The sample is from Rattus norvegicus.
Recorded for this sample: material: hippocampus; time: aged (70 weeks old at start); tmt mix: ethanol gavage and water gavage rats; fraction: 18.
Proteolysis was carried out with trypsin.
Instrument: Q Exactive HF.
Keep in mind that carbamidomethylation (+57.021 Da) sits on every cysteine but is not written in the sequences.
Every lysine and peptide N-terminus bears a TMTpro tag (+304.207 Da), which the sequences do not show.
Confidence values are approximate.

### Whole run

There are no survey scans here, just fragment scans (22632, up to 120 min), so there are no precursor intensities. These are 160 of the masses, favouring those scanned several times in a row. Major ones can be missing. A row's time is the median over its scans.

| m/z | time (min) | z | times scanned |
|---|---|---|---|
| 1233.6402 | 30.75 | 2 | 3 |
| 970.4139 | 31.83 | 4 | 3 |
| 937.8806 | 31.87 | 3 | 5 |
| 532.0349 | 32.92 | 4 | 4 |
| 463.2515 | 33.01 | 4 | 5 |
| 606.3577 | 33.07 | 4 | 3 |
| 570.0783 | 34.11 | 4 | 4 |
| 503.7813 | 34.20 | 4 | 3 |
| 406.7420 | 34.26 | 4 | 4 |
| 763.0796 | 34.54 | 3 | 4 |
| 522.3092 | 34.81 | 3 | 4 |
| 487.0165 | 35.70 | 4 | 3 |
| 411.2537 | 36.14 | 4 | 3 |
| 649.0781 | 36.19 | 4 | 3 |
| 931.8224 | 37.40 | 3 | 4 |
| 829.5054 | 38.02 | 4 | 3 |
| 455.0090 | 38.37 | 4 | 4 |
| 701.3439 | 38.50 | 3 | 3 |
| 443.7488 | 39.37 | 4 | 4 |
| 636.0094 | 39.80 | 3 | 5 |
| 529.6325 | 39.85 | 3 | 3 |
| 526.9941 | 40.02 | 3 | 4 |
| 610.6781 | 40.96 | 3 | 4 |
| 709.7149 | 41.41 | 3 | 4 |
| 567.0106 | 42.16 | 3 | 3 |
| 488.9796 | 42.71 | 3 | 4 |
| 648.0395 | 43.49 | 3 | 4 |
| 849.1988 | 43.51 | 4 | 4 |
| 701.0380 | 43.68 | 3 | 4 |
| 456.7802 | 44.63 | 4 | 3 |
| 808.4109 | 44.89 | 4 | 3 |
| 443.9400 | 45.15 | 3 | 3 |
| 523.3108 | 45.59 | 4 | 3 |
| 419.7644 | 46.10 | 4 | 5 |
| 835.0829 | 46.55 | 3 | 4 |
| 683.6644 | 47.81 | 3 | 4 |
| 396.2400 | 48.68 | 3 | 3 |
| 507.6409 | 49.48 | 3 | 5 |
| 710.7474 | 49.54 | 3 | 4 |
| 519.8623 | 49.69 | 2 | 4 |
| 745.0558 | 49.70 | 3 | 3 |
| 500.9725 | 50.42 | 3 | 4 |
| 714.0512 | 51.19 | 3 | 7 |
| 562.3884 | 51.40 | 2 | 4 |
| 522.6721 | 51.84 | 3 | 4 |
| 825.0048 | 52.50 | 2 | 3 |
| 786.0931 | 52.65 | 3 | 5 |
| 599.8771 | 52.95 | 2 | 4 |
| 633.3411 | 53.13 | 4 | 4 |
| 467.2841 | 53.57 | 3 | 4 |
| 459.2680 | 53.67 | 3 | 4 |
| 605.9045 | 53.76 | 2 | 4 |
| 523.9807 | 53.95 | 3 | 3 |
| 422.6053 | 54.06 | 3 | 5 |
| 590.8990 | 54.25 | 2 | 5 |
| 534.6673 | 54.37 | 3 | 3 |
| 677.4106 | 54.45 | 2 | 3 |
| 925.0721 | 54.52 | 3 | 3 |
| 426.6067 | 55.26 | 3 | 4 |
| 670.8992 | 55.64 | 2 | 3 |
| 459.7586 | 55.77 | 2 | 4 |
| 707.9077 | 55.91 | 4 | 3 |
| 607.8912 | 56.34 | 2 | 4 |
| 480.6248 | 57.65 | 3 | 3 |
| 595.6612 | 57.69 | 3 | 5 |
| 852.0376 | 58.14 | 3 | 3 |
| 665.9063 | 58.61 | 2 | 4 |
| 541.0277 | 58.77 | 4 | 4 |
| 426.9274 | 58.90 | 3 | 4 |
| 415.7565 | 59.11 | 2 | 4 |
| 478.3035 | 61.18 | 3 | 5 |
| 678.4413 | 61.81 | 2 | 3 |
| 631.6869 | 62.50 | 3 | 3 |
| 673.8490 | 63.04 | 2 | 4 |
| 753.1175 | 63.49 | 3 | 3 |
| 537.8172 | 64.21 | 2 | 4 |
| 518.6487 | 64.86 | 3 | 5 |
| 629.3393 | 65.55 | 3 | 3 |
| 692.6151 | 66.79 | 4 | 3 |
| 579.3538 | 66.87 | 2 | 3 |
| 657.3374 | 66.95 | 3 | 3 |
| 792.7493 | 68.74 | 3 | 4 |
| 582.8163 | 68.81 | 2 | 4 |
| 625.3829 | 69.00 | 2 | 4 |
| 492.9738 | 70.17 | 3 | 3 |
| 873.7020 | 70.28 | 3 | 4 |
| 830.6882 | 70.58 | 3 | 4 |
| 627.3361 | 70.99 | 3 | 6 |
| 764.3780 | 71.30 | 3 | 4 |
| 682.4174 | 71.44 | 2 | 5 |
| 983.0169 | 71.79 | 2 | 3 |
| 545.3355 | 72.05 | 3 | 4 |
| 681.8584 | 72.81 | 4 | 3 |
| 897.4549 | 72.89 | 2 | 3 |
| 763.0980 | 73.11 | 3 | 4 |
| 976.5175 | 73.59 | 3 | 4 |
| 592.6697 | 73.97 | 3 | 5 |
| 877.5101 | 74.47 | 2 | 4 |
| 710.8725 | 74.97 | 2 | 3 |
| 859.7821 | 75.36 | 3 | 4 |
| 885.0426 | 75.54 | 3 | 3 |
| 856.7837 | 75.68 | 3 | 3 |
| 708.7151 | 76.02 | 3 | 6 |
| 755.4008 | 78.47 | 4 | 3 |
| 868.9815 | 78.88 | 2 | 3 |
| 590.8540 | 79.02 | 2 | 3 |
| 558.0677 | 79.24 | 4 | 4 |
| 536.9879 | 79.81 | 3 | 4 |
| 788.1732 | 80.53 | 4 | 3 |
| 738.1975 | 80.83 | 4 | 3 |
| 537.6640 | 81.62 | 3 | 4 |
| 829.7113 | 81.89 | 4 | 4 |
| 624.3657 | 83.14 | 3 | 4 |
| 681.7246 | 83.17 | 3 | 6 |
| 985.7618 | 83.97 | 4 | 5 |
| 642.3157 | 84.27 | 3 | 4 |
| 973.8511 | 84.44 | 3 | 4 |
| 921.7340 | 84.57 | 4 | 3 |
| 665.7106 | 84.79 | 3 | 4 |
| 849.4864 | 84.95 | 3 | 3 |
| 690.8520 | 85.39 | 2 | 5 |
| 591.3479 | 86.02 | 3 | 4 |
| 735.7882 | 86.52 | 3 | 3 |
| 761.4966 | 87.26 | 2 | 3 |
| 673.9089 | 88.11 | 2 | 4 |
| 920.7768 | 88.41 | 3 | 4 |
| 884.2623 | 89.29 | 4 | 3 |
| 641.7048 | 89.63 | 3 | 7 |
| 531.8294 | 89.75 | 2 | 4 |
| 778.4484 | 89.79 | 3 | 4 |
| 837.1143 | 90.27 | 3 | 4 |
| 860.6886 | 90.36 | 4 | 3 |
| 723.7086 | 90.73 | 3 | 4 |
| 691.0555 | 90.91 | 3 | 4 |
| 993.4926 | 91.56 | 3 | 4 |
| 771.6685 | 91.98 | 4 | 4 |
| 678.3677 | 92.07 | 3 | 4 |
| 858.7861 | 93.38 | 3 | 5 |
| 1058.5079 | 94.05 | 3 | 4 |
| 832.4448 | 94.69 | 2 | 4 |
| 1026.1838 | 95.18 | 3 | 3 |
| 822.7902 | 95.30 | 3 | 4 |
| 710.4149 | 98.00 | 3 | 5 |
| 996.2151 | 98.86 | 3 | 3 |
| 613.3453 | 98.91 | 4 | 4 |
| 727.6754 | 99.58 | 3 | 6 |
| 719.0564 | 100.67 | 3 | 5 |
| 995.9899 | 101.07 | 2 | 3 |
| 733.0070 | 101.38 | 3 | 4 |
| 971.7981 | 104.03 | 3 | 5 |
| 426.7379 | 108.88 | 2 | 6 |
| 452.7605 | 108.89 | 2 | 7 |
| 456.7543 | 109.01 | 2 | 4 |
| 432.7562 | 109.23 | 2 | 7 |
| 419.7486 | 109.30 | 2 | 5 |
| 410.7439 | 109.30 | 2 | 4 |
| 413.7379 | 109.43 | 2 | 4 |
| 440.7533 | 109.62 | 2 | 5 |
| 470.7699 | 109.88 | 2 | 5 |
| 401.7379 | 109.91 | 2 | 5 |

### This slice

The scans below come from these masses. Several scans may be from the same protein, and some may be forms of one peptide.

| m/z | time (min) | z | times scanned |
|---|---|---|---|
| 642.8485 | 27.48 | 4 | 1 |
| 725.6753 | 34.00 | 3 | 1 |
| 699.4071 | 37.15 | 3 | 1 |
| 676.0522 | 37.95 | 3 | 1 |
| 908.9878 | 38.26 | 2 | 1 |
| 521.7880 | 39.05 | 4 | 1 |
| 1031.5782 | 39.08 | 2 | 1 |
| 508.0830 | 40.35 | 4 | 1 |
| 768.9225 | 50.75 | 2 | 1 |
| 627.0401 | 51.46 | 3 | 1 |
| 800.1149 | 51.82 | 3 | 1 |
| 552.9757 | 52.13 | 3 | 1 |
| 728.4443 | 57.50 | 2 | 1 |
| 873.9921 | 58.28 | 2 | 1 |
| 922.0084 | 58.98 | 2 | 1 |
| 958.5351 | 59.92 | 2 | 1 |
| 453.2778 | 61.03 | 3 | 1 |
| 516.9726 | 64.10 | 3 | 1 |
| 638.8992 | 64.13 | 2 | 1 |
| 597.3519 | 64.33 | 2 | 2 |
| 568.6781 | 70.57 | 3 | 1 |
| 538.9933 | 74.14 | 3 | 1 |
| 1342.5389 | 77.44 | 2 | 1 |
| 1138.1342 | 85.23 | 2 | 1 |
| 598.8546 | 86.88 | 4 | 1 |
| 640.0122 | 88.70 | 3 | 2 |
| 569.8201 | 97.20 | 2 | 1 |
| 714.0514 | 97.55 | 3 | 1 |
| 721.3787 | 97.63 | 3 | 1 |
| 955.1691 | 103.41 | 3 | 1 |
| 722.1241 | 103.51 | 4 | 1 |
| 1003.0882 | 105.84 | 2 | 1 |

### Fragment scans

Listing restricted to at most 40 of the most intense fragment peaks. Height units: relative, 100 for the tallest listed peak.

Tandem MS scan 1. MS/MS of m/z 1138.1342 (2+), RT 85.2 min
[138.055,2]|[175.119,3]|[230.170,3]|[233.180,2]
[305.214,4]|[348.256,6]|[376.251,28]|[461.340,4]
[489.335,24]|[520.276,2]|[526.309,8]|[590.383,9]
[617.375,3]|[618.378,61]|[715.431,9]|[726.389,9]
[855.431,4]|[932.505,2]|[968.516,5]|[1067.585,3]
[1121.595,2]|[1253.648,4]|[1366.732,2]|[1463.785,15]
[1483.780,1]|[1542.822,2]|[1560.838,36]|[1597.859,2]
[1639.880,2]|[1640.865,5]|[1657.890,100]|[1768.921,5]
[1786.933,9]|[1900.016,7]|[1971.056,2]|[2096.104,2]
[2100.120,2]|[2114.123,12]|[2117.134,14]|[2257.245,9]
Match: AIEPPPLDAVIEAEHTLR
Match probability: 0.99
Protein: ATP-dependent RNA helicase A (Dhx9, A0A8I6ABZ7)
Annotation: y1 (175.12) | y4 (526.31) | y6 (726.39) | y7 (855.43) | y8 (968.52) | y9 (1067.59) | y11 (1253.65) | y12 (1366.73) | y13 (1463.79) | y14 (1560.84) | y15 (1657.89) | y16 (1786.93) | y17 (1900.02) | b1 (376.25) | b2 (489.34) | b3 (618.38) | b4 (715.43) | y10-17 (1121.60) | y14-18 (1542.82) | y15-18 (1639.88) | y15-17 (1640.87) | y16-18 (1768.92) | a1 (348.26) | a2 (461.34) | a3 (590.38) | int. PPPLD (520.28) | cleaved tag (305.21)

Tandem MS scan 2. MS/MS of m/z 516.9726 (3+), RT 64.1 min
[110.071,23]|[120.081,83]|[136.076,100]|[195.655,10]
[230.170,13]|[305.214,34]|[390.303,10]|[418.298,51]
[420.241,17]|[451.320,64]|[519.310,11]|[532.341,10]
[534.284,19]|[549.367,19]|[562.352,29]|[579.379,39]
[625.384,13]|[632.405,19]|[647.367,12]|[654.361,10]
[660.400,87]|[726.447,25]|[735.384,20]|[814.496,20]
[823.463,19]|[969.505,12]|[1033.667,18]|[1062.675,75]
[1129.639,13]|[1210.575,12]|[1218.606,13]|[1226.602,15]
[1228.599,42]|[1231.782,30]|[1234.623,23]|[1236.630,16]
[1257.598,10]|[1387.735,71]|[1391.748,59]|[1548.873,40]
Match: LNQYFQK
Match probability: 0.99
Protein: ATP-dependent RNA helicase A (Dhx9, A0A8I6ABZ7)
Annotation: y1 (451.32) | y2 (579.38) | y3 (726.45) | b1 (418.30) | b2 (532.34) | b3 (660.40) | b4 (823.46) | y2-17 (562.35) | a1 (390.30) | a3 (632.41) | imm(F) (120.08) | imm(Y) (136.08) | cleaved tag (305.21)

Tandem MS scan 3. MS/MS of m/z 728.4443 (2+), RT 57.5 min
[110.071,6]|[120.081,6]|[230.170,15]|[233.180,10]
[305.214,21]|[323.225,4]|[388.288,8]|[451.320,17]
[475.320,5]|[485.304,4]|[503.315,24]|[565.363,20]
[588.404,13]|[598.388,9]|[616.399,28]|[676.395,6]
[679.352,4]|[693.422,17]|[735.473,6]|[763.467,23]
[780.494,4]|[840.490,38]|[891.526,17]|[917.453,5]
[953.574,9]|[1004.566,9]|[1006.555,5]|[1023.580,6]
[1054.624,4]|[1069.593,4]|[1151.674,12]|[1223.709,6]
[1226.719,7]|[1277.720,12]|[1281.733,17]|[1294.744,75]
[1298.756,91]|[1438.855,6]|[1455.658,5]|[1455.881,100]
Match: PTIFQNK
Match probability: 0.99
Protein: Small ribosomal subunit protein uS17 (Rps11, P62282)
Annotation: y1 (451.32) | y2 (565.36) | y3 (693.42) | y4 (840.49) | y5 (953.57) | y6 (1054.62) | b2 (503.32) | b3 (616.40) | b4 (763.47) | b5 (891.53) | y3-17 (676.40) | b2-18 (485.30) | b3-18 (598.39) | a2 (475.32) | a3 (588.40) | a4 (735.47) | prec (1455.88) | imm(F) (120.08) | cleaved tag (305.21)

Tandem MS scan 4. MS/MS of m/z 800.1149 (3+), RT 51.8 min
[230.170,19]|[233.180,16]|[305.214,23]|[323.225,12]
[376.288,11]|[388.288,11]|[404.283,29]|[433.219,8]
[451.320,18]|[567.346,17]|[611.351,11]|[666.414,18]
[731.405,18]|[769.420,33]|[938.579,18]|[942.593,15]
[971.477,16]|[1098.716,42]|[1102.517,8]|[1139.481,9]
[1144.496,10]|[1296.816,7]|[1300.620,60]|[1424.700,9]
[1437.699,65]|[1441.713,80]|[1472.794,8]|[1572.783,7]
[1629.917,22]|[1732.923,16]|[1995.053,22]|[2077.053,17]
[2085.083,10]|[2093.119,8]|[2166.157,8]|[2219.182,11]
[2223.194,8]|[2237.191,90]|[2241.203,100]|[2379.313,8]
Match: VYVKPTMSDGTCK
Match probability: 0.99
Protein: Glutamate receptor ionotropic, NMDA 1 (Grin1, P35439)
Annotation: y1 (451.32) | y2 (611.35) | y4 (769.42) | y6 (971.48) | y7 (1102.52) | y9 (1300.62) | y10 (1732.92) | y12 (1995.05) | b1 (404.28) | b2 (567.35) | b3 (666.41) | b4 (1098.72) | b6 (1296.82) | b9 (1629.92) | a1 (376.29) | cleaved tag (305.21)

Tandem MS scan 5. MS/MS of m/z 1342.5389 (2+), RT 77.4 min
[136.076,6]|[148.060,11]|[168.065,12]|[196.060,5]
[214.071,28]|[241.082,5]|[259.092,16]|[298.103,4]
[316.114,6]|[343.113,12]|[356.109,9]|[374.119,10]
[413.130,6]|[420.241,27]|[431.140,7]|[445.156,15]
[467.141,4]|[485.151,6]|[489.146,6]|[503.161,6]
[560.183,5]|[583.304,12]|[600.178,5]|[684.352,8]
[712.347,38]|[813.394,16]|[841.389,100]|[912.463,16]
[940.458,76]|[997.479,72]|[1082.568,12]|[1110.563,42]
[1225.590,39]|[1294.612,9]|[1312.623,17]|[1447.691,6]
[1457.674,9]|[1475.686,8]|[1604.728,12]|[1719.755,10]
Match: unassigned

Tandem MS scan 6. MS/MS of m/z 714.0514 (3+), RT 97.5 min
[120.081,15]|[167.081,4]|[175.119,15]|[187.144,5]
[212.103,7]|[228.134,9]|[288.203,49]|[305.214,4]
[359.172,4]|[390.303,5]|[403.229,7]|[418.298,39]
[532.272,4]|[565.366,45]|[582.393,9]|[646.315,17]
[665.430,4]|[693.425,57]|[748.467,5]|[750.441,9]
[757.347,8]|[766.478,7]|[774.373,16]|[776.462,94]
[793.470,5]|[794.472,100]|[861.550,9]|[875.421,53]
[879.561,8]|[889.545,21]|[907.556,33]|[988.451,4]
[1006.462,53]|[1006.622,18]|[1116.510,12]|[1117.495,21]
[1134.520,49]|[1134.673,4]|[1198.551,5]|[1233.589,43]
Match: LFQTIVQMTQNEDLR
Match probability: 0.99
Protein: E3 ubiquitin-protein ligase HACE1 (Hace1, D3ZBM7)
Annotation: y1 (175.12) | y2 (288.20) | y3 (403.23) | y4 (532.27) | y5 (646.32) | y6 (774.37) | y7 (875.42) | y8 (1006.46) | y9 (1134.52) | y10 (1233.59) | b1 (418.30) | b2 (565.37) | b3 (693.43) | b4 (794.47) | b5 (907.56) | b6 (1006.62) | b7 (1134.67) | y6-17 (757.35) | y8-18 (988.45) | y9-18 (1116.51) | y9-17 (1117.50) | b4-18 (776.46) | b5-18 (889.55) | a1 (390.30) | a3 (665.43) | a4 (766.48) | a5 (879.56) | int. VQ (228.13) | int. VQM (359.17) | imm(F) (120.08) | cleaved tag (305.21)

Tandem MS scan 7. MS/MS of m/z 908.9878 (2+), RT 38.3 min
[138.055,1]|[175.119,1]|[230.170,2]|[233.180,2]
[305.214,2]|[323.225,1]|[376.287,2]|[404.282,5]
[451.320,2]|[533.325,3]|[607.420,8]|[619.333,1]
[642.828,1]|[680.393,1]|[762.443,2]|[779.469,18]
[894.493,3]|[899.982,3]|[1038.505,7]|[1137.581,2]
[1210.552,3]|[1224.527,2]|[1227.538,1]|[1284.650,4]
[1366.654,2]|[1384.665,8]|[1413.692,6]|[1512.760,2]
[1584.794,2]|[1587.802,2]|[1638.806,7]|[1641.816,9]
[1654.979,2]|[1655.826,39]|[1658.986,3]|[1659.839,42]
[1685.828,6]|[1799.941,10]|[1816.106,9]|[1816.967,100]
Match: VEFNEDGDRK
Match probability: 0.99
Protein: Glutamate receptor ionotropic, NMDA 1 (Grin1, P35439)
Annotation: y1 (451.32) | y2 (607.42) | y4 (779.47) | y5 (894.49) | y7 (1137.58) | y8 (1284.65) | y8^2+ (642.83) | y9 (1413.69) | b1 (404.28) | b2 (533.33) | b3 (680.39) | b6 (1038.51) | b8 (1210.55) | b9 (1366.65) | y4-17 (762.44) | a1 (376.29) | prec-18^2+ (899.98) | prec (1816.97) | cleaved tag (305.21)

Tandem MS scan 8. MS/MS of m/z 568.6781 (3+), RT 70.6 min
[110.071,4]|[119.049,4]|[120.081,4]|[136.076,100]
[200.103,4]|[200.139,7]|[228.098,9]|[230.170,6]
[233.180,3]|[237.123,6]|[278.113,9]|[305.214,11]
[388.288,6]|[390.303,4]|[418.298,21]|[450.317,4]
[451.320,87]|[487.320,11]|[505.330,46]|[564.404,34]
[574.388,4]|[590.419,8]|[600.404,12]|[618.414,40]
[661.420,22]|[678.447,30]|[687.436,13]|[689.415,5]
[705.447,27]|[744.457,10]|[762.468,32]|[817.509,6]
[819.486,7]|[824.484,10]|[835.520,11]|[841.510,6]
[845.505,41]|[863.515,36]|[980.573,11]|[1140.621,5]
Match: LSISGTYNLK
Match probability: 0.99
Protein: Alpha-1-antiproteinase (Serpina1, P17475)
Annotation: y1 (451.32) | y2 (564.40) | y3 (678.45) | y4 (841.51) | b1 (418.30) | b2 (505.33) | b3 (618.41) | b4 (705.45) | b5 (762.47) | b6 (863.52) | b8 (1140.62) | y3-17 (661.42) | y4-17 (824.48) | b2-18 (487.32) | b3-18 (600.40) | b4-18 (687.44) | b5-18 (744.46) | b6-18 (845.51) | a1 (390.30) | a3 (590.42) | a6 (835.52) | int. YN (278.11) | imm(Y) (136.08) | cleaved tag (305.21)

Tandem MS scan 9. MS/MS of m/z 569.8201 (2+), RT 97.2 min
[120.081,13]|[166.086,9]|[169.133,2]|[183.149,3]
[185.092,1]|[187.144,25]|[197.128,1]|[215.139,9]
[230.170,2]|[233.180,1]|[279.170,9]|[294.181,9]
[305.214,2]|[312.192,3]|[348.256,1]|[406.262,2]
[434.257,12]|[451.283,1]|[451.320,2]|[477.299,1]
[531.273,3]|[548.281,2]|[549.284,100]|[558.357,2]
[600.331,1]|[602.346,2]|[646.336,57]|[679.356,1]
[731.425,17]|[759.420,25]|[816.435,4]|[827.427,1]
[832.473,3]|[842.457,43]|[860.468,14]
Match: EDPITLF
Match probability: 0.99
Protein: Glucosidase II alpha subunit (Ganab, D3ZAN3)
Annotation: y1 (166.09) | y2 (279.17) | b1 (434.26) | b2 (549.28) | b3 (646.34) | b4 (759.42) | b5 (860.47) | b2-18 (531.27) | b5-18 (842.46) | a1 (406.26) | a4 (731.43) | a5 (832.47) | int. IT-28 (187.14) | int. IT-18 (197.13) | int. IT (215.14) | int. PIT-18 (294.18) | int. PIT (312.19) | imm(F) (120.08) | cleaved tag (305.21)

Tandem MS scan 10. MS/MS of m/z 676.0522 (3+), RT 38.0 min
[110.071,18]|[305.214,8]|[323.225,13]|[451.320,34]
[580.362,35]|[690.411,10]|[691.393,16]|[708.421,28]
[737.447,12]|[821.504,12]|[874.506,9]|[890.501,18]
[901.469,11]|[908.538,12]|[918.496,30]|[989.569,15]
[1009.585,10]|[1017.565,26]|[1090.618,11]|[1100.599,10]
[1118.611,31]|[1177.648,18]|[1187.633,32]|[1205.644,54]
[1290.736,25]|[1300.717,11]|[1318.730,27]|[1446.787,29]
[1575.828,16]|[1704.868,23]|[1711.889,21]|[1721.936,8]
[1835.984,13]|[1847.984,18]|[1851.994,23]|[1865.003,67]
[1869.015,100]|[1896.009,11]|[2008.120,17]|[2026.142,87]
Match: RAEQEVTSLQEK
Match probability: 0.99
Protein: Ecotropic viral integration site 5 (Evi5, A0A8I5ZM01)
Annotation: y1 (451.32) | y2 (580.36) | y3 (708.42) | y4 (821.50) | y5 (908.54) | y6 (1009.59) | b5 (918.50) | b6 (1017.57) | b7 (1118.61) | b8 (1205.64) | b9 (1318.73) | b10 (1446.79) | b11 (1575.83) | y3-18 (690.41) | y3-17 (691.39) | b5-17 (901.47) | b7-18 (1100.60) | b8-18 (1187.63) | b9-18 (1300.72) | a5 (890.50) | a6 (989.57) | a7 (1090.62) | a8 (1177.65) | a9 (1290.74) | prec (2026.14) | cleaved tag (305.21)

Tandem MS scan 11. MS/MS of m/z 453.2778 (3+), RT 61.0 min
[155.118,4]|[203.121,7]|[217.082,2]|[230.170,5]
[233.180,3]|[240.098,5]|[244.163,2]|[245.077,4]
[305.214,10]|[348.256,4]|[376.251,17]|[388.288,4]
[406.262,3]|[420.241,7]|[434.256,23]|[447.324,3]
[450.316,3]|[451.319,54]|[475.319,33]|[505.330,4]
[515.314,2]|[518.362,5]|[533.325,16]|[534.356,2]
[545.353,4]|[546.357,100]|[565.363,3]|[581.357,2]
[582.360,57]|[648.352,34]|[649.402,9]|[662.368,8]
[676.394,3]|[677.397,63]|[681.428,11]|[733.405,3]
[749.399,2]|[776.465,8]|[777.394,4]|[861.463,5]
Match: AVAMVMK
Match probability: 0.99
Protein: PEX5-related protein (Pex5l, Q925N3)
Annotation: y1 (451.32) | y2 (582.36) | y3 (681.43) | b1 (376.25) | b2 (475.32) | b3 (546.36) | b4 (677.40) | b5 (776.47) | a1 (348.26) | a2 (447.32) | a3 (518.36) | a4 (649.40) | cleaved tag (305.21)

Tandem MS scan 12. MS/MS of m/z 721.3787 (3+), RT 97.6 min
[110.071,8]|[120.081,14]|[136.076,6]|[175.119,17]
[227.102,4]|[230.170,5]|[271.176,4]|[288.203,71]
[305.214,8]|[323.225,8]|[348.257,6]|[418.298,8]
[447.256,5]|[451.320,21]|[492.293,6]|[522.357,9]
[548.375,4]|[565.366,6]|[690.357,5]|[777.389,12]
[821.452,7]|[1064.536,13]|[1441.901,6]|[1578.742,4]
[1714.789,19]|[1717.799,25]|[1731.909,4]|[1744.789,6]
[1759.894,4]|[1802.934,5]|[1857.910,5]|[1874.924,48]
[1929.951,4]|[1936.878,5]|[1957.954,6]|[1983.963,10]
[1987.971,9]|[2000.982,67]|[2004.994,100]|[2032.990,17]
Match: LFQTIVQMTQNEDLR, carrying a sodium ion in place of a proton (+21.982 Da) at an undetermined site
Match probability: 0.40
Protein: E3 ubiquitin-protein ligase HACE1 (Hace1, D3ZBM7), if the peptide is right
Annotation: y1 (175.12) | y2 (288.20) | b1 (418.30) | b2 (565.37) | b12 (1759.89) | b13 (1874.92) | y2-17 (271.18) | b13-17 (1857.91) | a12 (1731.91) | imm(F) (120.08) | cleaved tag (305.21)

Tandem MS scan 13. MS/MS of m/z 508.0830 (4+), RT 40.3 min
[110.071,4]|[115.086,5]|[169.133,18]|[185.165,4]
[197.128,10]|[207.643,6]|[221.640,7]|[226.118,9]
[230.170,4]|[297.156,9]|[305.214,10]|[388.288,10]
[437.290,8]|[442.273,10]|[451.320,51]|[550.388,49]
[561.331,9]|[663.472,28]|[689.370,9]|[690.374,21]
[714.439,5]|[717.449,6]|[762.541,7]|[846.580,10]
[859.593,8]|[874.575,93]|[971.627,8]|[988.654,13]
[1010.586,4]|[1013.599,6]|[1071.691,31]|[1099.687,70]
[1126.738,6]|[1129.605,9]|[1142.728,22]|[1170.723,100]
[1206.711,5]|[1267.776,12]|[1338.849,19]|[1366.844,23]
Match: HKPQAPVIVK
Match probability: 0.99
Protein: Glutamate receptor ionotropic, kainate 2 (Grik2, P42260)
Annotation: y1 (451.32) | y2 (550.39) | y3 (663.47) | y4 (762.54) | y5 (859.59) | b1 (442.27) | b1^2+ (221.64) | b2 (874.58) | b3 (971.63) | b4 (1099.69) | b5 (1170.72) | b6 (1267.78) | b7 (1366.84) | a2 (846.58) | a4 (1071.69) | a5 (1142.73) | a7 (1338.85) | int. PV-28 (169.13) | int. PV (197.13) | int. PQ (226.12) | int. PQA (297.16) | imm(H) (110.07) | cleaved tag (305.21)

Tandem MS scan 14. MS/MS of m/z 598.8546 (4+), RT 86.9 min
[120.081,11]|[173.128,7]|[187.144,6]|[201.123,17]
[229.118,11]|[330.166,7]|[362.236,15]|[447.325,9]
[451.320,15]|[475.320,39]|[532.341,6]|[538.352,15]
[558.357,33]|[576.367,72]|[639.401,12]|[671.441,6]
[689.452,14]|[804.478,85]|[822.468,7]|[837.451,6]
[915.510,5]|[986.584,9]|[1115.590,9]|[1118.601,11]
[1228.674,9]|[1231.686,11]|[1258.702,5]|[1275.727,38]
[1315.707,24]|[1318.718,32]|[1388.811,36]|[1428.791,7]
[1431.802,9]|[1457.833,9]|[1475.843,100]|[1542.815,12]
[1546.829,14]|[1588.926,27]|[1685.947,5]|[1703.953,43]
Match: SALLDSIQN(-17.03)LQVALTSK
Match probability: 0.15
Close rivals: SALLDSIQNLQ(-17.03)VALTSK, 0.10; SALLDSIQ(-17.03)NLQVALTSK, 0.10
Positional isomers that this scan does not fully resolve.
Protein: Collagen alpha-3(VI) chain (Col6a3, A0A8I6AHL9), if the peptide is right
Annotation (top candidate): y1 (451.32) | y2 (538.35) | y3 (639.40) | y10 (1388.81) | y12 (1588.93) | y13 (1703.95) | b3 (576.37) | b4 (689.45) | b5 (804.48) | y13-18 (1685.95) | b3-18 (558.36) | b4-18 (671.44) | b7-18 (986.58) | int. SI-28 (173.13) | int. SI (201.12) | int. LD (229.12)

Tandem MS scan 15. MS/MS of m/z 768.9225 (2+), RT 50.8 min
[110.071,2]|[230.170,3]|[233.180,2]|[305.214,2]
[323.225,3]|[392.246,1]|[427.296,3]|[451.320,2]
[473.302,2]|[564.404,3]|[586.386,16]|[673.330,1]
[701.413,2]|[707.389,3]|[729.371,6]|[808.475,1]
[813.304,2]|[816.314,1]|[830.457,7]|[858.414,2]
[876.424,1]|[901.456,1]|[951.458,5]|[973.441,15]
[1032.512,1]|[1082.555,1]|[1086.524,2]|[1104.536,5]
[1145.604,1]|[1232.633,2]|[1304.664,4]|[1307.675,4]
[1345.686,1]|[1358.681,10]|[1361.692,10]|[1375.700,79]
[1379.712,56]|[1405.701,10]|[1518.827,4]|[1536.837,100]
Match: SLSDEDLK and a sodium ion in place of a proton (+21.982 Da), position not fixed by the fragments
Match probability: 0.40
Protein: Pleckstrin and Sec7 domain containing 3 (Psd3, A0A8I5Y8H6), if the peptide is right
Annotation: y1 (451.32) | y2 (564.40) | y3 (701.41) | y4 (830.46) | y6 (1032.51) | y7 (1145.60) | b1 (392.25) | b4 (707.39) | b6 (973.44) | b7 (1086.52) | prec (1536.84) | cleaved tag (305.21)

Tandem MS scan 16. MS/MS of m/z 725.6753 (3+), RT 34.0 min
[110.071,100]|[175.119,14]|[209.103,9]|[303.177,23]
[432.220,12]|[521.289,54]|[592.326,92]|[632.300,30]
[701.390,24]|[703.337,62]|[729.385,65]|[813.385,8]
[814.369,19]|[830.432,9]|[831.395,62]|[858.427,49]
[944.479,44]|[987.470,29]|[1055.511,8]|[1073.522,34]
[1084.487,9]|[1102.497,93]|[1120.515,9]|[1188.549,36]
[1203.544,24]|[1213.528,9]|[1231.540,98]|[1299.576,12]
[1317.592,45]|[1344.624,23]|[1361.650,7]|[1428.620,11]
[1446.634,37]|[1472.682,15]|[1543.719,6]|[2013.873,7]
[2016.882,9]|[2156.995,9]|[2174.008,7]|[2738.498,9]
Match: TDAHEEDELQAAEEQR
Match probability: 0.99
Protein: Coiled-coil domain-containing protein 93 (Ccdc93, Q5BJT7)
Annotation: y1 (175.12) | y2 (303.18) | y3 (432.22) | y5 (632.30) | y6 (703.34) | y7 (831.40) | y8 (944.48) | y9 (1073.52) | y10 (1188.55) | y11 (1317.59) | y12 (1446.63) | b2 (521.29) | b3 (592.33) | b4 (729.39) | b5 (858.43) | b6 (987.47) | b7 (1102.50) | b8 (1231.54) | b9 (1344.62) | b10 (1472.68) | b11 (1543.72) | y7-18 (813.39) | y7-17 (814.37) | y9-18 (1055.51) | y11-18 (1299.58) | y12-18 (1428.62) | b7-18 (1084.49) | b8-18 (1213.53) | a4 (701.39) | a5 (830.43) | a8 (1203.54) | int. AH (209.10) | imm(H) (110.07)

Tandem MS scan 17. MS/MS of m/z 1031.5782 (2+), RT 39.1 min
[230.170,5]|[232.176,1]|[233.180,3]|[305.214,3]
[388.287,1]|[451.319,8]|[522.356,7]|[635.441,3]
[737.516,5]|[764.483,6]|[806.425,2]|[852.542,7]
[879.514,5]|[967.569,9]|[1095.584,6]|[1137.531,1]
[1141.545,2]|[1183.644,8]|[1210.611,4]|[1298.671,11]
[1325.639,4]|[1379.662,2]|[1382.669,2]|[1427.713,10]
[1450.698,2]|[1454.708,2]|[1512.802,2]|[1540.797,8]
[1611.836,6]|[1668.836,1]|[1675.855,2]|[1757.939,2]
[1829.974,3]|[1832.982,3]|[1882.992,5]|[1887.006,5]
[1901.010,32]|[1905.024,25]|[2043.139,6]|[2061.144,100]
Match: KDDTDDEIAK
Match probability: 0.99
Protein: Calnexin (Canx, P35565)
Annotation: y1 (451.32) | y2 (522.36) | y3 (635.44) | y4 (764.48) | y5 (879.51) | y7 (1095.58) | y8 (1210.61) | y9 (1325.64) | b1 (737.52) | b2 (852.54) | b3 (967.57) | b5 (1183.64) | b6 (1298.67) | b7 (1427.71) | b8 (1540.80) | b9 (1611.84) | b9^2+ (806.43) | a8 (1512.80) | cleaved tag (305.21)

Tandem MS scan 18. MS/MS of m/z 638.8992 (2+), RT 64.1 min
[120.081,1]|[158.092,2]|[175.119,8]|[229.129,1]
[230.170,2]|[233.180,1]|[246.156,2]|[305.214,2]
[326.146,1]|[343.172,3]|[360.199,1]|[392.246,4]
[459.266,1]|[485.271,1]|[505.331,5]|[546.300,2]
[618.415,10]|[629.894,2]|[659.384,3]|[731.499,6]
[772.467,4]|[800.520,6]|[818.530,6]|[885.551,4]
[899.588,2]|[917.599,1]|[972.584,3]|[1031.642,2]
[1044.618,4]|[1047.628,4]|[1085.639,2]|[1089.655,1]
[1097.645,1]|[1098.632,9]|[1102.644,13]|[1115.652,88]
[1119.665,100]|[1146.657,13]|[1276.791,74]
Match: SLLLSVNAR
Match probability: 0.99
Protein: Glucosidase II alpha subunit (Ganab, D3ZAN3)
Annotation: y1 (175.12) | y2 (246.16) | y3 (360.20) | y4 (459.27) | y5 (546.30) | y6 (659.38) | y7 (772.47) | y8 (885.55) | b1 (392.25) | b2 (505.33) | b3 (618.42) | b4 (731.50) | b5 (818.53) | b6 (917.60) | b7 (1031.64) | y1-17 (158.09) | y2-17 (229.13) | y3-17 (343.17) | b5-18 (800.52) | b6-18 (899.59) | prec-18^2+ (629.89) | prec (1276.79) | cleaved tag (305.21)

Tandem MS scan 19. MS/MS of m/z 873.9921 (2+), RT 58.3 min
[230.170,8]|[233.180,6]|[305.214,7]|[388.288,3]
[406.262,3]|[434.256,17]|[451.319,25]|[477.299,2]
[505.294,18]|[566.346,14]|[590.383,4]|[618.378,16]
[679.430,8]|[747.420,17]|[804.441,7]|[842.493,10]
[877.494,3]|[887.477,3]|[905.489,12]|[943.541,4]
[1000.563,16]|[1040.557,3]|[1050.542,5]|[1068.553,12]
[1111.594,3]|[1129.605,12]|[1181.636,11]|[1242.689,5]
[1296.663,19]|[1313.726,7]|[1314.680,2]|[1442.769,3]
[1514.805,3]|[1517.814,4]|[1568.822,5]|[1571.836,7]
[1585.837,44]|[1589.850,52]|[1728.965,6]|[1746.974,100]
Match: EAIEGTYIDK
Match probability: 0.99
Protein: Small ribosomal subunit protein uS17 (Rps11, P62282)
Annotation: y1 (451.32) | y2 (566.35) | y3 (679.43) | y4 (842.49) | y5 (943.54) | y6 (1000.56) | y7 (1129.61) | y8 (1242.69) | y9 (1313.73) | b1 (434.26) | b2 (505.29) | b3 (618.38) | b4 (747.42) | b5 (804.44) | b6 (905.49) | b7 (1068.55) | b8 (1181.64) | b9 (1296.66) | y7-18 (1111.59) | b6-18 (887.48) | b7-18 (1050.54) | a1 (406.26) | a2 (477.30) | a3 (590.38) | a6 (877.49) | a7 (1040.56) | prec (1746.97) | cleaved tag (305.21)

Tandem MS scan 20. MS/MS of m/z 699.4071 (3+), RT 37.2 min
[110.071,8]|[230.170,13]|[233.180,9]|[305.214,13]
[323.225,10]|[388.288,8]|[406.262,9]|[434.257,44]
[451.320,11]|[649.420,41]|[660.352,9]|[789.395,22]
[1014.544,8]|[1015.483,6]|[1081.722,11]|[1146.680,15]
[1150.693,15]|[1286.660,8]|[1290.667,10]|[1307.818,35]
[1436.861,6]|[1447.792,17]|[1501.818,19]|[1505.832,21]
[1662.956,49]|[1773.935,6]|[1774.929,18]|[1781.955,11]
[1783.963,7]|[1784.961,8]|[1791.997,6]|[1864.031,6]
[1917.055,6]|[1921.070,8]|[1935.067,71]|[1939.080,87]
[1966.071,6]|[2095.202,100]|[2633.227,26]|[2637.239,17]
Match: EPEEPEKPTK
Match probability: 0.99
Protein: Transient receptor potential cation channel subfamily M member 3 (Trpm3, A0A8I6ALW5)
Annotation: y1 (451.32) | y3 (649.42) | y4 (1081.72) | y6 (1307.82) | y7 (1436.86) | y9 (1662.96) | b1 (434.26) | b3 (660.35) | b4 (789.40) | b6 (1015.48) | b7 (1447.79) | a1 (406.26) | int. PEEPEK (1014.54) | cleaved tag (305.21)

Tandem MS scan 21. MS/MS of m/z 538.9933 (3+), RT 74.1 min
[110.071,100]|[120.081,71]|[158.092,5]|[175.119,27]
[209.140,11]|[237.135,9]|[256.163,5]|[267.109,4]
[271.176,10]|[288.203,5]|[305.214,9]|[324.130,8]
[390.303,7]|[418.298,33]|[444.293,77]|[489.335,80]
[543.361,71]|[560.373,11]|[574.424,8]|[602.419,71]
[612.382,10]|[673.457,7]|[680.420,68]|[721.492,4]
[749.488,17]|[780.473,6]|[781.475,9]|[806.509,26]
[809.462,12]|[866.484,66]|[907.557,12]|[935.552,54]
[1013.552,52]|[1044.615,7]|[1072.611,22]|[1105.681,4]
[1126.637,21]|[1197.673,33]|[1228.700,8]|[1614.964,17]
Match: LALFGEHVGVLR
Match probability: 0.99
Protein: RNA polymerase II-associated protein 1 (Rpap1, Q3T1I9)
Annotation: y1 (175.12) | y2 (288.20) | y4 (444.29) | y5 (543.36) | y6 (680.42) | y7 (809.46) | y8 (866.48) | y9 (1013.55) | y10 (1126.64) | y11 (1197.67) | b1 (418.30) | b2 (489.34) | b3 (602.42) | b4 (749.49) | b5 (806.51) | b6 (935.55) | b7 (1072.61) | b9 (1228.70) | y1-17 (158.09) | y2-17 (271.18) | a1 (390.30) | a3 (574.42) | a4 (721.49) | a6 (907.56) | a7 (1044.62) | prec (1614.96) | int. HV-28 (209.14) | int. HV (237.14) | int. VGV (256.16) | int. EH (267.11) | int. GEH (324.13) | imm(H) (110.07) | imm(F) (120.08) | cleaved tag (305.21)

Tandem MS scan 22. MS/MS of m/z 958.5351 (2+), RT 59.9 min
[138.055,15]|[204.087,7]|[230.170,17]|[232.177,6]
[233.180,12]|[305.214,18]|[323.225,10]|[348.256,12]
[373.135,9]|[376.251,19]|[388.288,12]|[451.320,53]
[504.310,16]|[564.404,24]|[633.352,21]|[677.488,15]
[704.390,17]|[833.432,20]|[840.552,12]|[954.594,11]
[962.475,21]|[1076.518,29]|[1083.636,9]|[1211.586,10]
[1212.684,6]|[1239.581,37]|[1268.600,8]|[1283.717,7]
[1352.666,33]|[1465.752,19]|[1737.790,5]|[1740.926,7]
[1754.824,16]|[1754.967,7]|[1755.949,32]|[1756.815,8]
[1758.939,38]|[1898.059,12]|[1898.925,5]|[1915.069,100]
Match: AQEAEENYLIK
Match probability: 0.99
Protein: Ecotropic viral integration site 5 (Evi5, A0A8I5ZM01)
Annotation: y1 (451.32) | y2 (564.40) | y3 (677.49) | y4 (840.55) | y5 (954.59) | y6 (1083.64) | y7 (1212.68) | y8 (1283.72) | b1 (376.25) | b2 (504.31) | b3 (633.35) | b4 (704.39) | b5 (833.43) | b6 (962.48) | b7 (1076.52) | b8 (1239.58) | b9 (1352.67) | b10 (1465.75) | a1 (348.26) | a8 (1211.59) | int. EEN (373.14) | cleaved tag (305.21)

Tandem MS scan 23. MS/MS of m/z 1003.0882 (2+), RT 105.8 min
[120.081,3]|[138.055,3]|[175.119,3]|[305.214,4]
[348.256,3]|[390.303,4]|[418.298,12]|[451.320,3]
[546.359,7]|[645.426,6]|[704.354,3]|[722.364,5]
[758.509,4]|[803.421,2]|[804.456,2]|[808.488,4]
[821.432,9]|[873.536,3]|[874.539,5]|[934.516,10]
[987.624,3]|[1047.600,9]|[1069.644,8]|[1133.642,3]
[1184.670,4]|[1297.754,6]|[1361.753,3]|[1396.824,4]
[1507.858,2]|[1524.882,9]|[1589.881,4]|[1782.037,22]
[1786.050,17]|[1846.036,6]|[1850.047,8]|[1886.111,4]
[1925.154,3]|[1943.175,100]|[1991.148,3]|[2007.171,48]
Match: IQVIDISM(+15.99)ILAEAIR
Match probability: 0.90
Protein: Ribose-phosphate pyrophosphokinase 1 (Prps1, P60892) (or a close relative)
Annotation: y1 (175.12) | b1 (418.30) | b2 (546.36) | b3 (645.43) | b4 (758.51) | b5 (873.54) | a1 (390.30) | cleaved tag (305.21)

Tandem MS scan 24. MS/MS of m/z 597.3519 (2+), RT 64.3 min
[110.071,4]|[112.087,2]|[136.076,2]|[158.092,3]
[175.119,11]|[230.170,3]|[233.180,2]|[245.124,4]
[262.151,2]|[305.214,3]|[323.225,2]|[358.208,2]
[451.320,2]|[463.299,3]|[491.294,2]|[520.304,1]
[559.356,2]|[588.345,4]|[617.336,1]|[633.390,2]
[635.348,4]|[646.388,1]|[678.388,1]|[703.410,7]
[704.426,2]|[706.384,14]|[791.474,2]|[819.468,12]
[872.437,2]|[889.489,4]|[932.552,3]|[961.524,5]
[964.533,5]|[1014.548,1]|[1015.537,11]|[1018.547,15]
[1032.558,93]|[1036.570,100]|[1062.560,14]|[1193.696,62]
Match: WGSALLSR
Match probability: 0.99
Protein: PEX5-related protein (Pex5l, Q925N3)
Annotation: y1 (175.12) | y2 (262.15) | y5 (559.36) | y6 (646.39) | y7 (703.41) | b1 (491.29) | b3 (635.35) | b4 (706.38) | b5 (819.47) | b6 (932.55) | y1-17 (158.09) | y2-17 (245.12) | y3-17 (358.21) | b3-18 (617.34) | a1 (463.30) | a4 (678.39) | a5 (791.47) | prec-18^2+ (588.35) | prec (1193.70) | imm(R-17) (112.09) | cleaved tag (305.21)

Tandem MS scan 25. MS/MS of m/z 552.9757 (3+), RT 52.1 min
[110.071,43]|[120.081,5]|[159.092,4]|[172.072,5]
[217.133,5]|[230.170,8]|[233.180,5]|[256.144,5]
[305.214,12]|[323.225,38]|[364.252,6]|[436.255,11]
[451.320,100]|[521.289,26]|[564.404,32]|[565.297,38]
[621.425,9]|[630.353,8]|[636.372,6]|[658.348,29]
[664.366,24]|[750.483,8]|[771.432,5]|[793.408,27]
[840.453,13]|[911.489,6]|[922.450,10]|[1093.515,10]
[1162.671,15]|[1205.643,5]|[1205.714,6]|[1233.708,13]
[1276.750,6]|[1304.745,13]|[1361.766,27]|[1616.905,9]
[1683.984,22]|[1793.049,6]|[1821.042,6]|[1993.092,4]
Match: MEVEENGIK
Match probability: 0.99
Protein: Receptor tyrosine-protein kinase erbB-4 (Erbb4, Q62956)
Annotation: y1 (451.32) | y2 (564.40) | y3 (621.43) | b1 (436.26) | b2 (565.30) | b3 (664.37) | b4 (793.41) | b5 (922.45) | b7 (1093.52) | a3 (636.37) | int. NG (172.07) | cleaved tag (305.21)

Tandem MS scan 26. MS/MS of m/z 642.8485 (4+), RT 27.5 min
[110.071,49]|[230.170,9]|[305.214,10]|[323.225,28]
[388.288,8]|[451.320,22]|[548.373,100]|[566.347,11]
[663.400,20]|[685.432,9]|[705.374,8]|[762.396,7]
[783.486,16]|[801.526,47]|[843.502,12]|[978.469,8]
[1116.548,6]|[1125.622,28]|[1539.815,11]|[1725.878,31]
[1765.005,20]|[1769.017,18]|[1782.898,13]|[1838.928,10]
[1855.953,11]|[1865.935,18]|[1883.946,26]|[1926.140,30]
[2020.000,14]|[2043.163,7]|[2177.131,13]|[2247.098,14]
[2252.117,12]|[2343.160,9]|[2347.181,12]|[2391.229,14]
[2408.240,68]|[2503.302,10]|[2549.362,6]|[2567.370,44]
Match: SPSEGTDEKAN(+0.98)GTHPK
Match probability: 0.95
Protein: Pleckstrin and Sec7 domain containing 3 (Psd3, A0A8I5Y8H6)
Annotation: y1 (451.32) | y2 (548.37) | y3 (685.43) | y5 (843.50) | y15 (2177.13) | b4 (705.37) | b5 (762.40) | b7 (978.47) | b9 (1539.82) | b11 (1725.88) | b12 (1782.90) | b13 (1883.95) | b13-18 (1865.94) | a13 (1855.95) | imm(H) (110.07) | cleaved tag (305.21)

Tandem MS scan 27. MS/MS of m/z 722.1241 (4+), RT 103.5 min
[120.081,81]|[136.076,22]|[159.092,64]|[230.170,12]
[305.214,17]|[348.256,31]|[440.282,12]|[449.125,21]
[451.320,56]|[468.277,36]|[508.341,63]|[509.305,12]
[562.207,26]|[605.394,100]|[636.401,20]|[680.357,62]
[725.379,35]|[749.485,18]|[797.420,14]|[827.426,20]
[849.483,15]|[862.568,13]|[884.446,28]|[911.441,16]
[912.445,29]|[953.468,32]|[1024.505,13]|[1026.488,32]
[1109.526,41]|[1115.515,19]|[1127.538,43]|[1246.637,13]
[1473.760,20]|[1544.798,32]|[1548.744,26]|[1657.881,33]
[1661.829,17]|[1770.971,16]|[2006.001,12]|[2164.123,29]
Match: YPDFGCALLANLFASEGQPGK + a sodium ion in place of a proton (+21.982 Da) (site open)
Match probability: 0.90
Protein: Ester hydrolase C11orf54 homolog (Q5U2Q3)
Annotation: y1 (451.32) | y2 (508.34) | y3 (605.39) | y9 (1246.64) | y11 (1473.76) | y12 (1544.80) | y13 (1657.88) | y14 (1770.97) | b1 (468.28) | b3 (680.36) | b4 (827.43) | b5 (884.45) | b7 (1115.52) | a1 (440.28) | imm(F) (120.08) | imm(Y) (136.08) | cleaved tag (305.21)

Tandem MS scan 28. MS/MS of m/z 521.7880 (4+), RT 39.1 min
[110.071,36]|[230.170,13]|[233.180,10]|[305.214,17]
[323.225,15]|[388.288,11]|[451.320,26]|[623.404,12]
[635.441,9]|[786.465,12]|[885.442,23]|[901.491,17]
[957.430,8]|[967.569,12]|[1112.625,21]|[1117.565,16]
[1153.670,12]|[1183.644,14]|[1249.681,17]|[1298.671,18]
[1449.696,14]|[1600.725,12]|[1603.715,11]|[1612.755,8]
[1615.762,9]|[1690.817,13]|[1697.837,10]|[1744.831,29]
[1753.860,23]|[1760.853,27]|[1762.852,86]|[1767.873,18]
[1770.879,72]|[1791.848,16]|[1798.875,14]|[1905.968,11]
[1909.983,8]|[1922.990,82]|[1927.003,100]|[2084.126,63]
Match: KDDTDDEIAK + a sodium ion in place of a proton (+21.982 Da) (site open)
Match probability: 0.40
Protein: Calnexin (Canx, P35565), if the peptide is right
Annotation: y1 (451.32) | y3 (635.44) | y4 (786.47) | y5 (901.49) | y7 (1117.57) | b3 (967.57) | b5 (1183.64) | b6 (1298.67) | b7 (1449.70) | prec (2084.13) | cleaved tag (305.21)

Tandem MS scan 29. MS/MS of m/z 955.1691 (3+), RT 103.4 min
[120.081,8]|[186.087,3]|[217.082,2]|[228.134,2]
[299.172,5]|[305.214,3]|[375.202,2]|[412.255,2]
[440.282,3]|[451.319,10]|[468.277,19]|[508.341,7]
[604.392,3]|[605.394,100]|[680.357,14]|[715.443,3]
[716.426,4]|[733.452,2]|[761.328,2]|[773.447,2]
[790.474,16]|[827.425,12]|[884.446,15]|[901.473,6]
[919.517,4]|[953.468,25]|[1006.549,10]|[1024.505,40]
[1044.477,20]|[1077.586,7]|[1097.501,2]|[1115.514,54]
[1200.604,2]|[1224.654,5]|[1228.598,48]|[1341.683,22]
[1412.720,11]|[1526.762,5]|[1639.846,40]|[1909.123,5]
Relative to scan 27, this peptide measures about 21.98 Da lighter. Shared peaks include that scan's b1, b3, b4, b5, b7, y1, y2 and y3. Moved by the same mass: scan 27's y9 to 1224.65.
Match: YPDFGCALLANLFASEGQPGK
Match probability: 0.99
Protein: Ester hydrolase C11orf54 homolog (Q5U2Q3)
Annotation: y1 (451.32) | y2 (508.34) | y3 (605.39) | y4 (733.45) | y5 (790.47) | y6 (919.52) | y7 (1006.55) | y8 (1077.59) | y9 (1224.65) | b1 (468.28) | b3 (680.36) | b4 (827.43) | b5 (884.45) | b6 (1044.48) | b7 (1115.51) | b8 (1228.60) | b9 (1341.68) | b10 (1412.72) | b11 (1526.76) | b12 (1639.85) | y4-18 (715.44) | y4-17 (716.43) | y5-17 (773.45) | b7-18 (1097.50) | a1 (440.28) | a8 (1200.60) | int. AN (186.09) | int. SE (217.08) | int. NL (228.13) | int. LAN (299.17) | int. NLF (375.20) | int. LLAN (412.26) | imm(F) (120.08) | cleaved tag (305.21)

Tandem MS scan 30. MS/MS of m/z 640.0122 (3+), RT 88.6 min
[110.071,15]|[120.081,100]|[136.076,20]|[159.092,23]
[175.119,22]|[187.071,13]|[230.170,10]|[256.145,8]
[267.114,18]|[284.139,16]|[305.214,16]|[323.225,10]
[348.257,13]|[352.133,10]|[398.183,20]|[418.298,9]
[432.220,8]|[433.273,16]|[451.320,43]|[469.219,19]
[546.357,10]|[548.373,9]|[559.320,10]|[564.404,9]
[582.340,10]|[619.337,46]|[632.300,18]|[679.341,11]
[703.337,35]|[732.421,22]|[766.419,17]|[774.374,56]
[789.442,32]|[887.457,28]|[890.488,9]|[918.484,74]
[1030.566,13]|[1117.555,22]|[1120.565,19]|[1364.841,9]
Match: AQDLGELLAAAEQER
Match probability: 0.98
Protein: Leucine rich repeat containing 45 (Lrrc45, A0A0G2K878)
Annotation: y1 (175.12) | y3 (432.22) | y5 (632.30) | y6 (703.34) | y7 (774.37) | y8 (887.46) | b3 (619.34) | b4 (732.42) | b5 (789.44) | b6 (918.48) | a1 (348.26) | a6 (890.49) | int. GE (187.07) | cleaved tag (305.21)

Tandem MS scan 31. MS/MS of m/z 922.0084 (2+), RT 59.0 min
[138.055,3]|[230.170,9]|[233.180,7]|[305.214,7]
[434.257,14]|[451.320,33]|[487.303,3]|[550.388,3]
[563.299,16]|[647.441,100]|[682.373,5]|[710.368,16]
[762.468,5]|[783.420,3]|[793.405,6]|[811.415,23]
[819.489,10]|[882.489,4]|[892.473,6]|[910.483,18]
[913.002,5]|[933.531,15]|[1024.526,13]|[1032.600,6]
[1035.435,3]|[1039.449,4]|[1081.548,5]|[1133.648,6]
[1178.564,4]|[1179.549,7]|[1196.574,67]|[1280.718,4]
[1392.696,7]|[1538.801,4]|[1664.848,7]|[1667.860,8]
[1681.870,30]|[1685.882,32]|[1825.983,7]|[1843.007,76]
Match: EEFTVNGDPVK
Match probability: 0.99
Protein: Glutamate receptor ionotropic, NMDA 1 (Grin1, P35439)
Annotation: y1 (451.32) | y2 (550.39) | y3 (647.44) | y4 (762.47) | y5 (819.49) | y6 (933.53) | y7 (1032.60) | y8 (1133.65) | y9 (1280.72) | b1 (434.26) | b2 (563.30) | b3 (710.37) | b4 (811.42) | b5 (910.48) | b6 (1024.53) | b7 (1081.55) | b8 (1196.57) | b10 (1392.70) | b4-18 (793.41) | b5-18 (892.47) | b8-18 (1178.56) | b8-17 (1179.55) | a3 (682.37) | a4 (783.42) | a5 (882.49) | prec-18^2+ (913.00) | prec (1843.01) | cleaved tag (305.21)

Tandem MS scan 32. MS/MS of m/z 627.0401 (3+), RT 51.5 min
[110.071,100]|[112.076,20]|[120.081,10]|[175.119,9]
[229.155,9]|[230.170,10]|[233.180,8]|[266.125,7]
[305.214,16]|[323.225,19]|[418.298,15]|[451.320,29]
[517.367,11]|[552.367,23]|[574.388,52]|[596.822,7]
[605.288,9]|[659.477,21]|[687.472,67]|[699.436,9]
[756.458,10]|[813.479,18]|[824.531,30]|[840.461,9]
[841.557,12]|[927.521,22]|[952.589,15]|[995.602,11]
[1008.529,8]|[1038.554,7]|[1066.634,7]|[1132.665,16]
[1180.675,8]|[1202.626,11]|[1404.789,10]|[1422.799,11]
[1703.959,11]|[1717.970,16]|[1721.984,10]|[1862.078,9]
Match: LVGIHQNGGFTK
Match probability: 0.99
Protein: Protein wntless homolog (Wls, Q6P689)
Annotation: y1 (451.32) | y2 (552.37) | y3 (699.44) | y4 (756.46) | y5 (813.48) | y6 (927.52) | y8^2+ (596.82) | b1 (418.30) | b2 (517.37) | b3 (574.39) | b4 (687.47) | b5 (824.53) | b6 (952.59) | b7 (1066.63) | b9 (1180.68) | y7-17 (1038.55) | a4 (659.48) | int. HQ (266.13) | imm(H) (110.07) | imm(F) (120.08) | cleaved tag (305.21)

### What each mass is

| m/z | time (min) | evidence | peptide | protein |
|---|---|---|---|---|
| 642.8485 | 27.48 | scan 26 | SPSEGTDEKAN(+0.98)GTHPK | Psd3 |
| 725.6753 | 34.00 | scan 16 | TDAHEEDELQAAEEQR | Ccdc93 |
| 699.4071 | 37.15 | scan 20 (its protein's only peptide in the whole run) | EPEEPEKPTK | Trpm3 (rests on one peptide) |
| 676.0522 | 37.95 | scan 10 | RAEQEVTSLQEK | Evi5 |
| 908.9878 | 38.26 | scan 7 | VEFNEDGDRK | Grin1 |
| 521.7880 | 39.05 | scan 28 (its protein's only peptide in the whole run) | KDDTDDEIAK + a sodium ion in place of a proton (+21.982 Da) (site open) (only a guess) | Canx, if the peptide is right (rests on one peptide) |
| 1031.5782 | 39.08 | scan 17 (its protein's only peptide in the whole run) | KDDTDDEIAK | Canx (rests on one peptide) |
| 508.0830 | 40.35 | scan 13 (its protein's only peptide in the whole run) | HKPQAPVIVK | Grik2 (rests on one peptide) |
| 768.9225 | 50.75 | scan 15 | SLSDEDLK + a sodium ion in place of a proton (+21.982 Da) (site open) (only a guess) | Psd3, if the peptide is right |
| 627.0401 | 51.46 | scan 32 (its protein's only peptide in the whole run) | LVGIHQNGGFTK | Wls (rests on one peptide) |
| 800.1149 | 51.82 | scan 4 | VYVKPTMSDGTCK | Grin1 |
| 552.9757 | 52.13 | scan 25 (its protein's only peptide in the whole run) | MEVEENGIK | Erbb4 (rests on one peptide) |
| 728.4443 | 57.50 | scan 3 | PTIFQNK | Rps11 |
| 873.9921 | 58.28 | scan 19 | EAIEGTYIDK | Rps11 |
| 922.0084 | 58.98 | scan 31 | EEFTVNGDPVK | Grin1 |
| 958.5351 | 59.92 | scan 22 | AQEAEENYLIK | Evi5 |
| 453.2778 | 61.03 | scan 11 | AVAMVMK | Pex5l |
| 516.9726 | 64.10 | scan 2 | LNQYFQK | Dhx9 |
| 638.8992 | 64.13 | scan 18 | SLLLSVNAR | Ganab |
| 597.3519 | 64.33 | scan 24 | WGSALLSR | Pex5l |
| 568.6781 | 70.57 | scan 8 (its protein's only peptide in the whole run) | LSISGTYNLK | Serpina1 (rests on one peptide) |
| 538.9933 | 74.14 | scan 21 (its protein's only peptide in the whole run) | LALFGEHVGVLR | Rpap1 (rests on one peptide) |
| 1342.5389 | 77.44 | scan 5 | unassigned | - |
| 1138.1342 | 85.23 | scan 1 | AIEPPPLDAVIEAEHTLR | Dhx9 |
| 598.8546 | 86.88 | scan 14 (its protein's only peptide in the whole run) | SALLDSIQN(-17.03)LQVALTSK (only a guess) | Col6a3, if the peptide is right (rests on one peptide) |
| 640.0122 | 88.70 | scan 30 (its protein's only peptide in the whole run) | AQDLGELLAAAEQER | Lrrc45 (rests on one peptide) |
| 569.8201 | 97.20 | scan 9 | EDPITLF | Ganab |
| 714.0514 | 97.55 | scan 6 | LFQTIVQMTQNEDLR | Hace1 |
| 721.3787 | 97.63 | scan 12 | LFQTIVQMTQNEDLR, carrying a sodium ion in place of a proton (+21.982 Da) at an undetermined site (only a guess) | Hace1, if the peptide is right |
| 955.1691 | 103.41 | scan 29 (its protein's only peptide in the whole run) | YPDFGCALLANLFASEGQPGK | Ester hydrolase C11orf54 homolog (Q5U2Q3) (rests on one peptide) |
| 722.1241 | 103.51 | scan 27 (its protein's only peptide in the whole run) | YPDFGCALLANLFASEGQPGK, carrying a sodium ion in place of a proton (+21.982 Da) at an undetermined site | Ester hydrolase C11orf54 homolog (Q5U2Q3) (rests on one peptide) |
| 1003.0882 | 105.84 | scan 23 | IQVIDISM(+15.99)ILAEAIR | Prps1 (or a close relative) |

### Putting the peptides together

- Scans 1 and 2: 2 peptides of ATP-dependent RNA helicase A (Dhx9, A0A8I6ABZ7). These scans cover residues 188-194 and 823-840 of its 1392 residues.
- Scans 3 and 19: 2 peptides of Small ribosomal subunit protein uS17 (Rps11, P62282). These scans cover residues 14-20 and 49-58 of its 158 residues.
- Scans 4, 7 and 31: 3 peptides of Glutamate receptor ionotropic, NMDA 1 (Grin1, P35439). These scans cover residues 338-347 and 409-432 of its 938 residues.
- Scans 9 and 18: 2 peptides of Glucosidase II alpha subunit (Ganab, D3ZAN3). These scans cover residues 165-173 and 847-853 of its 966 residues.
- Scans 10 and 22: 2 peptides of Ecotropic viral integration site 5 (Evi5, A0A8I5ZM01). These scans cover residues 493-503 and 691-702 of its 897 residues.
- Scans 11 and 24: 2 peptides of PEX5-related protein (Pex5l, Q925N3). These scans cover residues 17-23 and 227-234 of its 602 residues.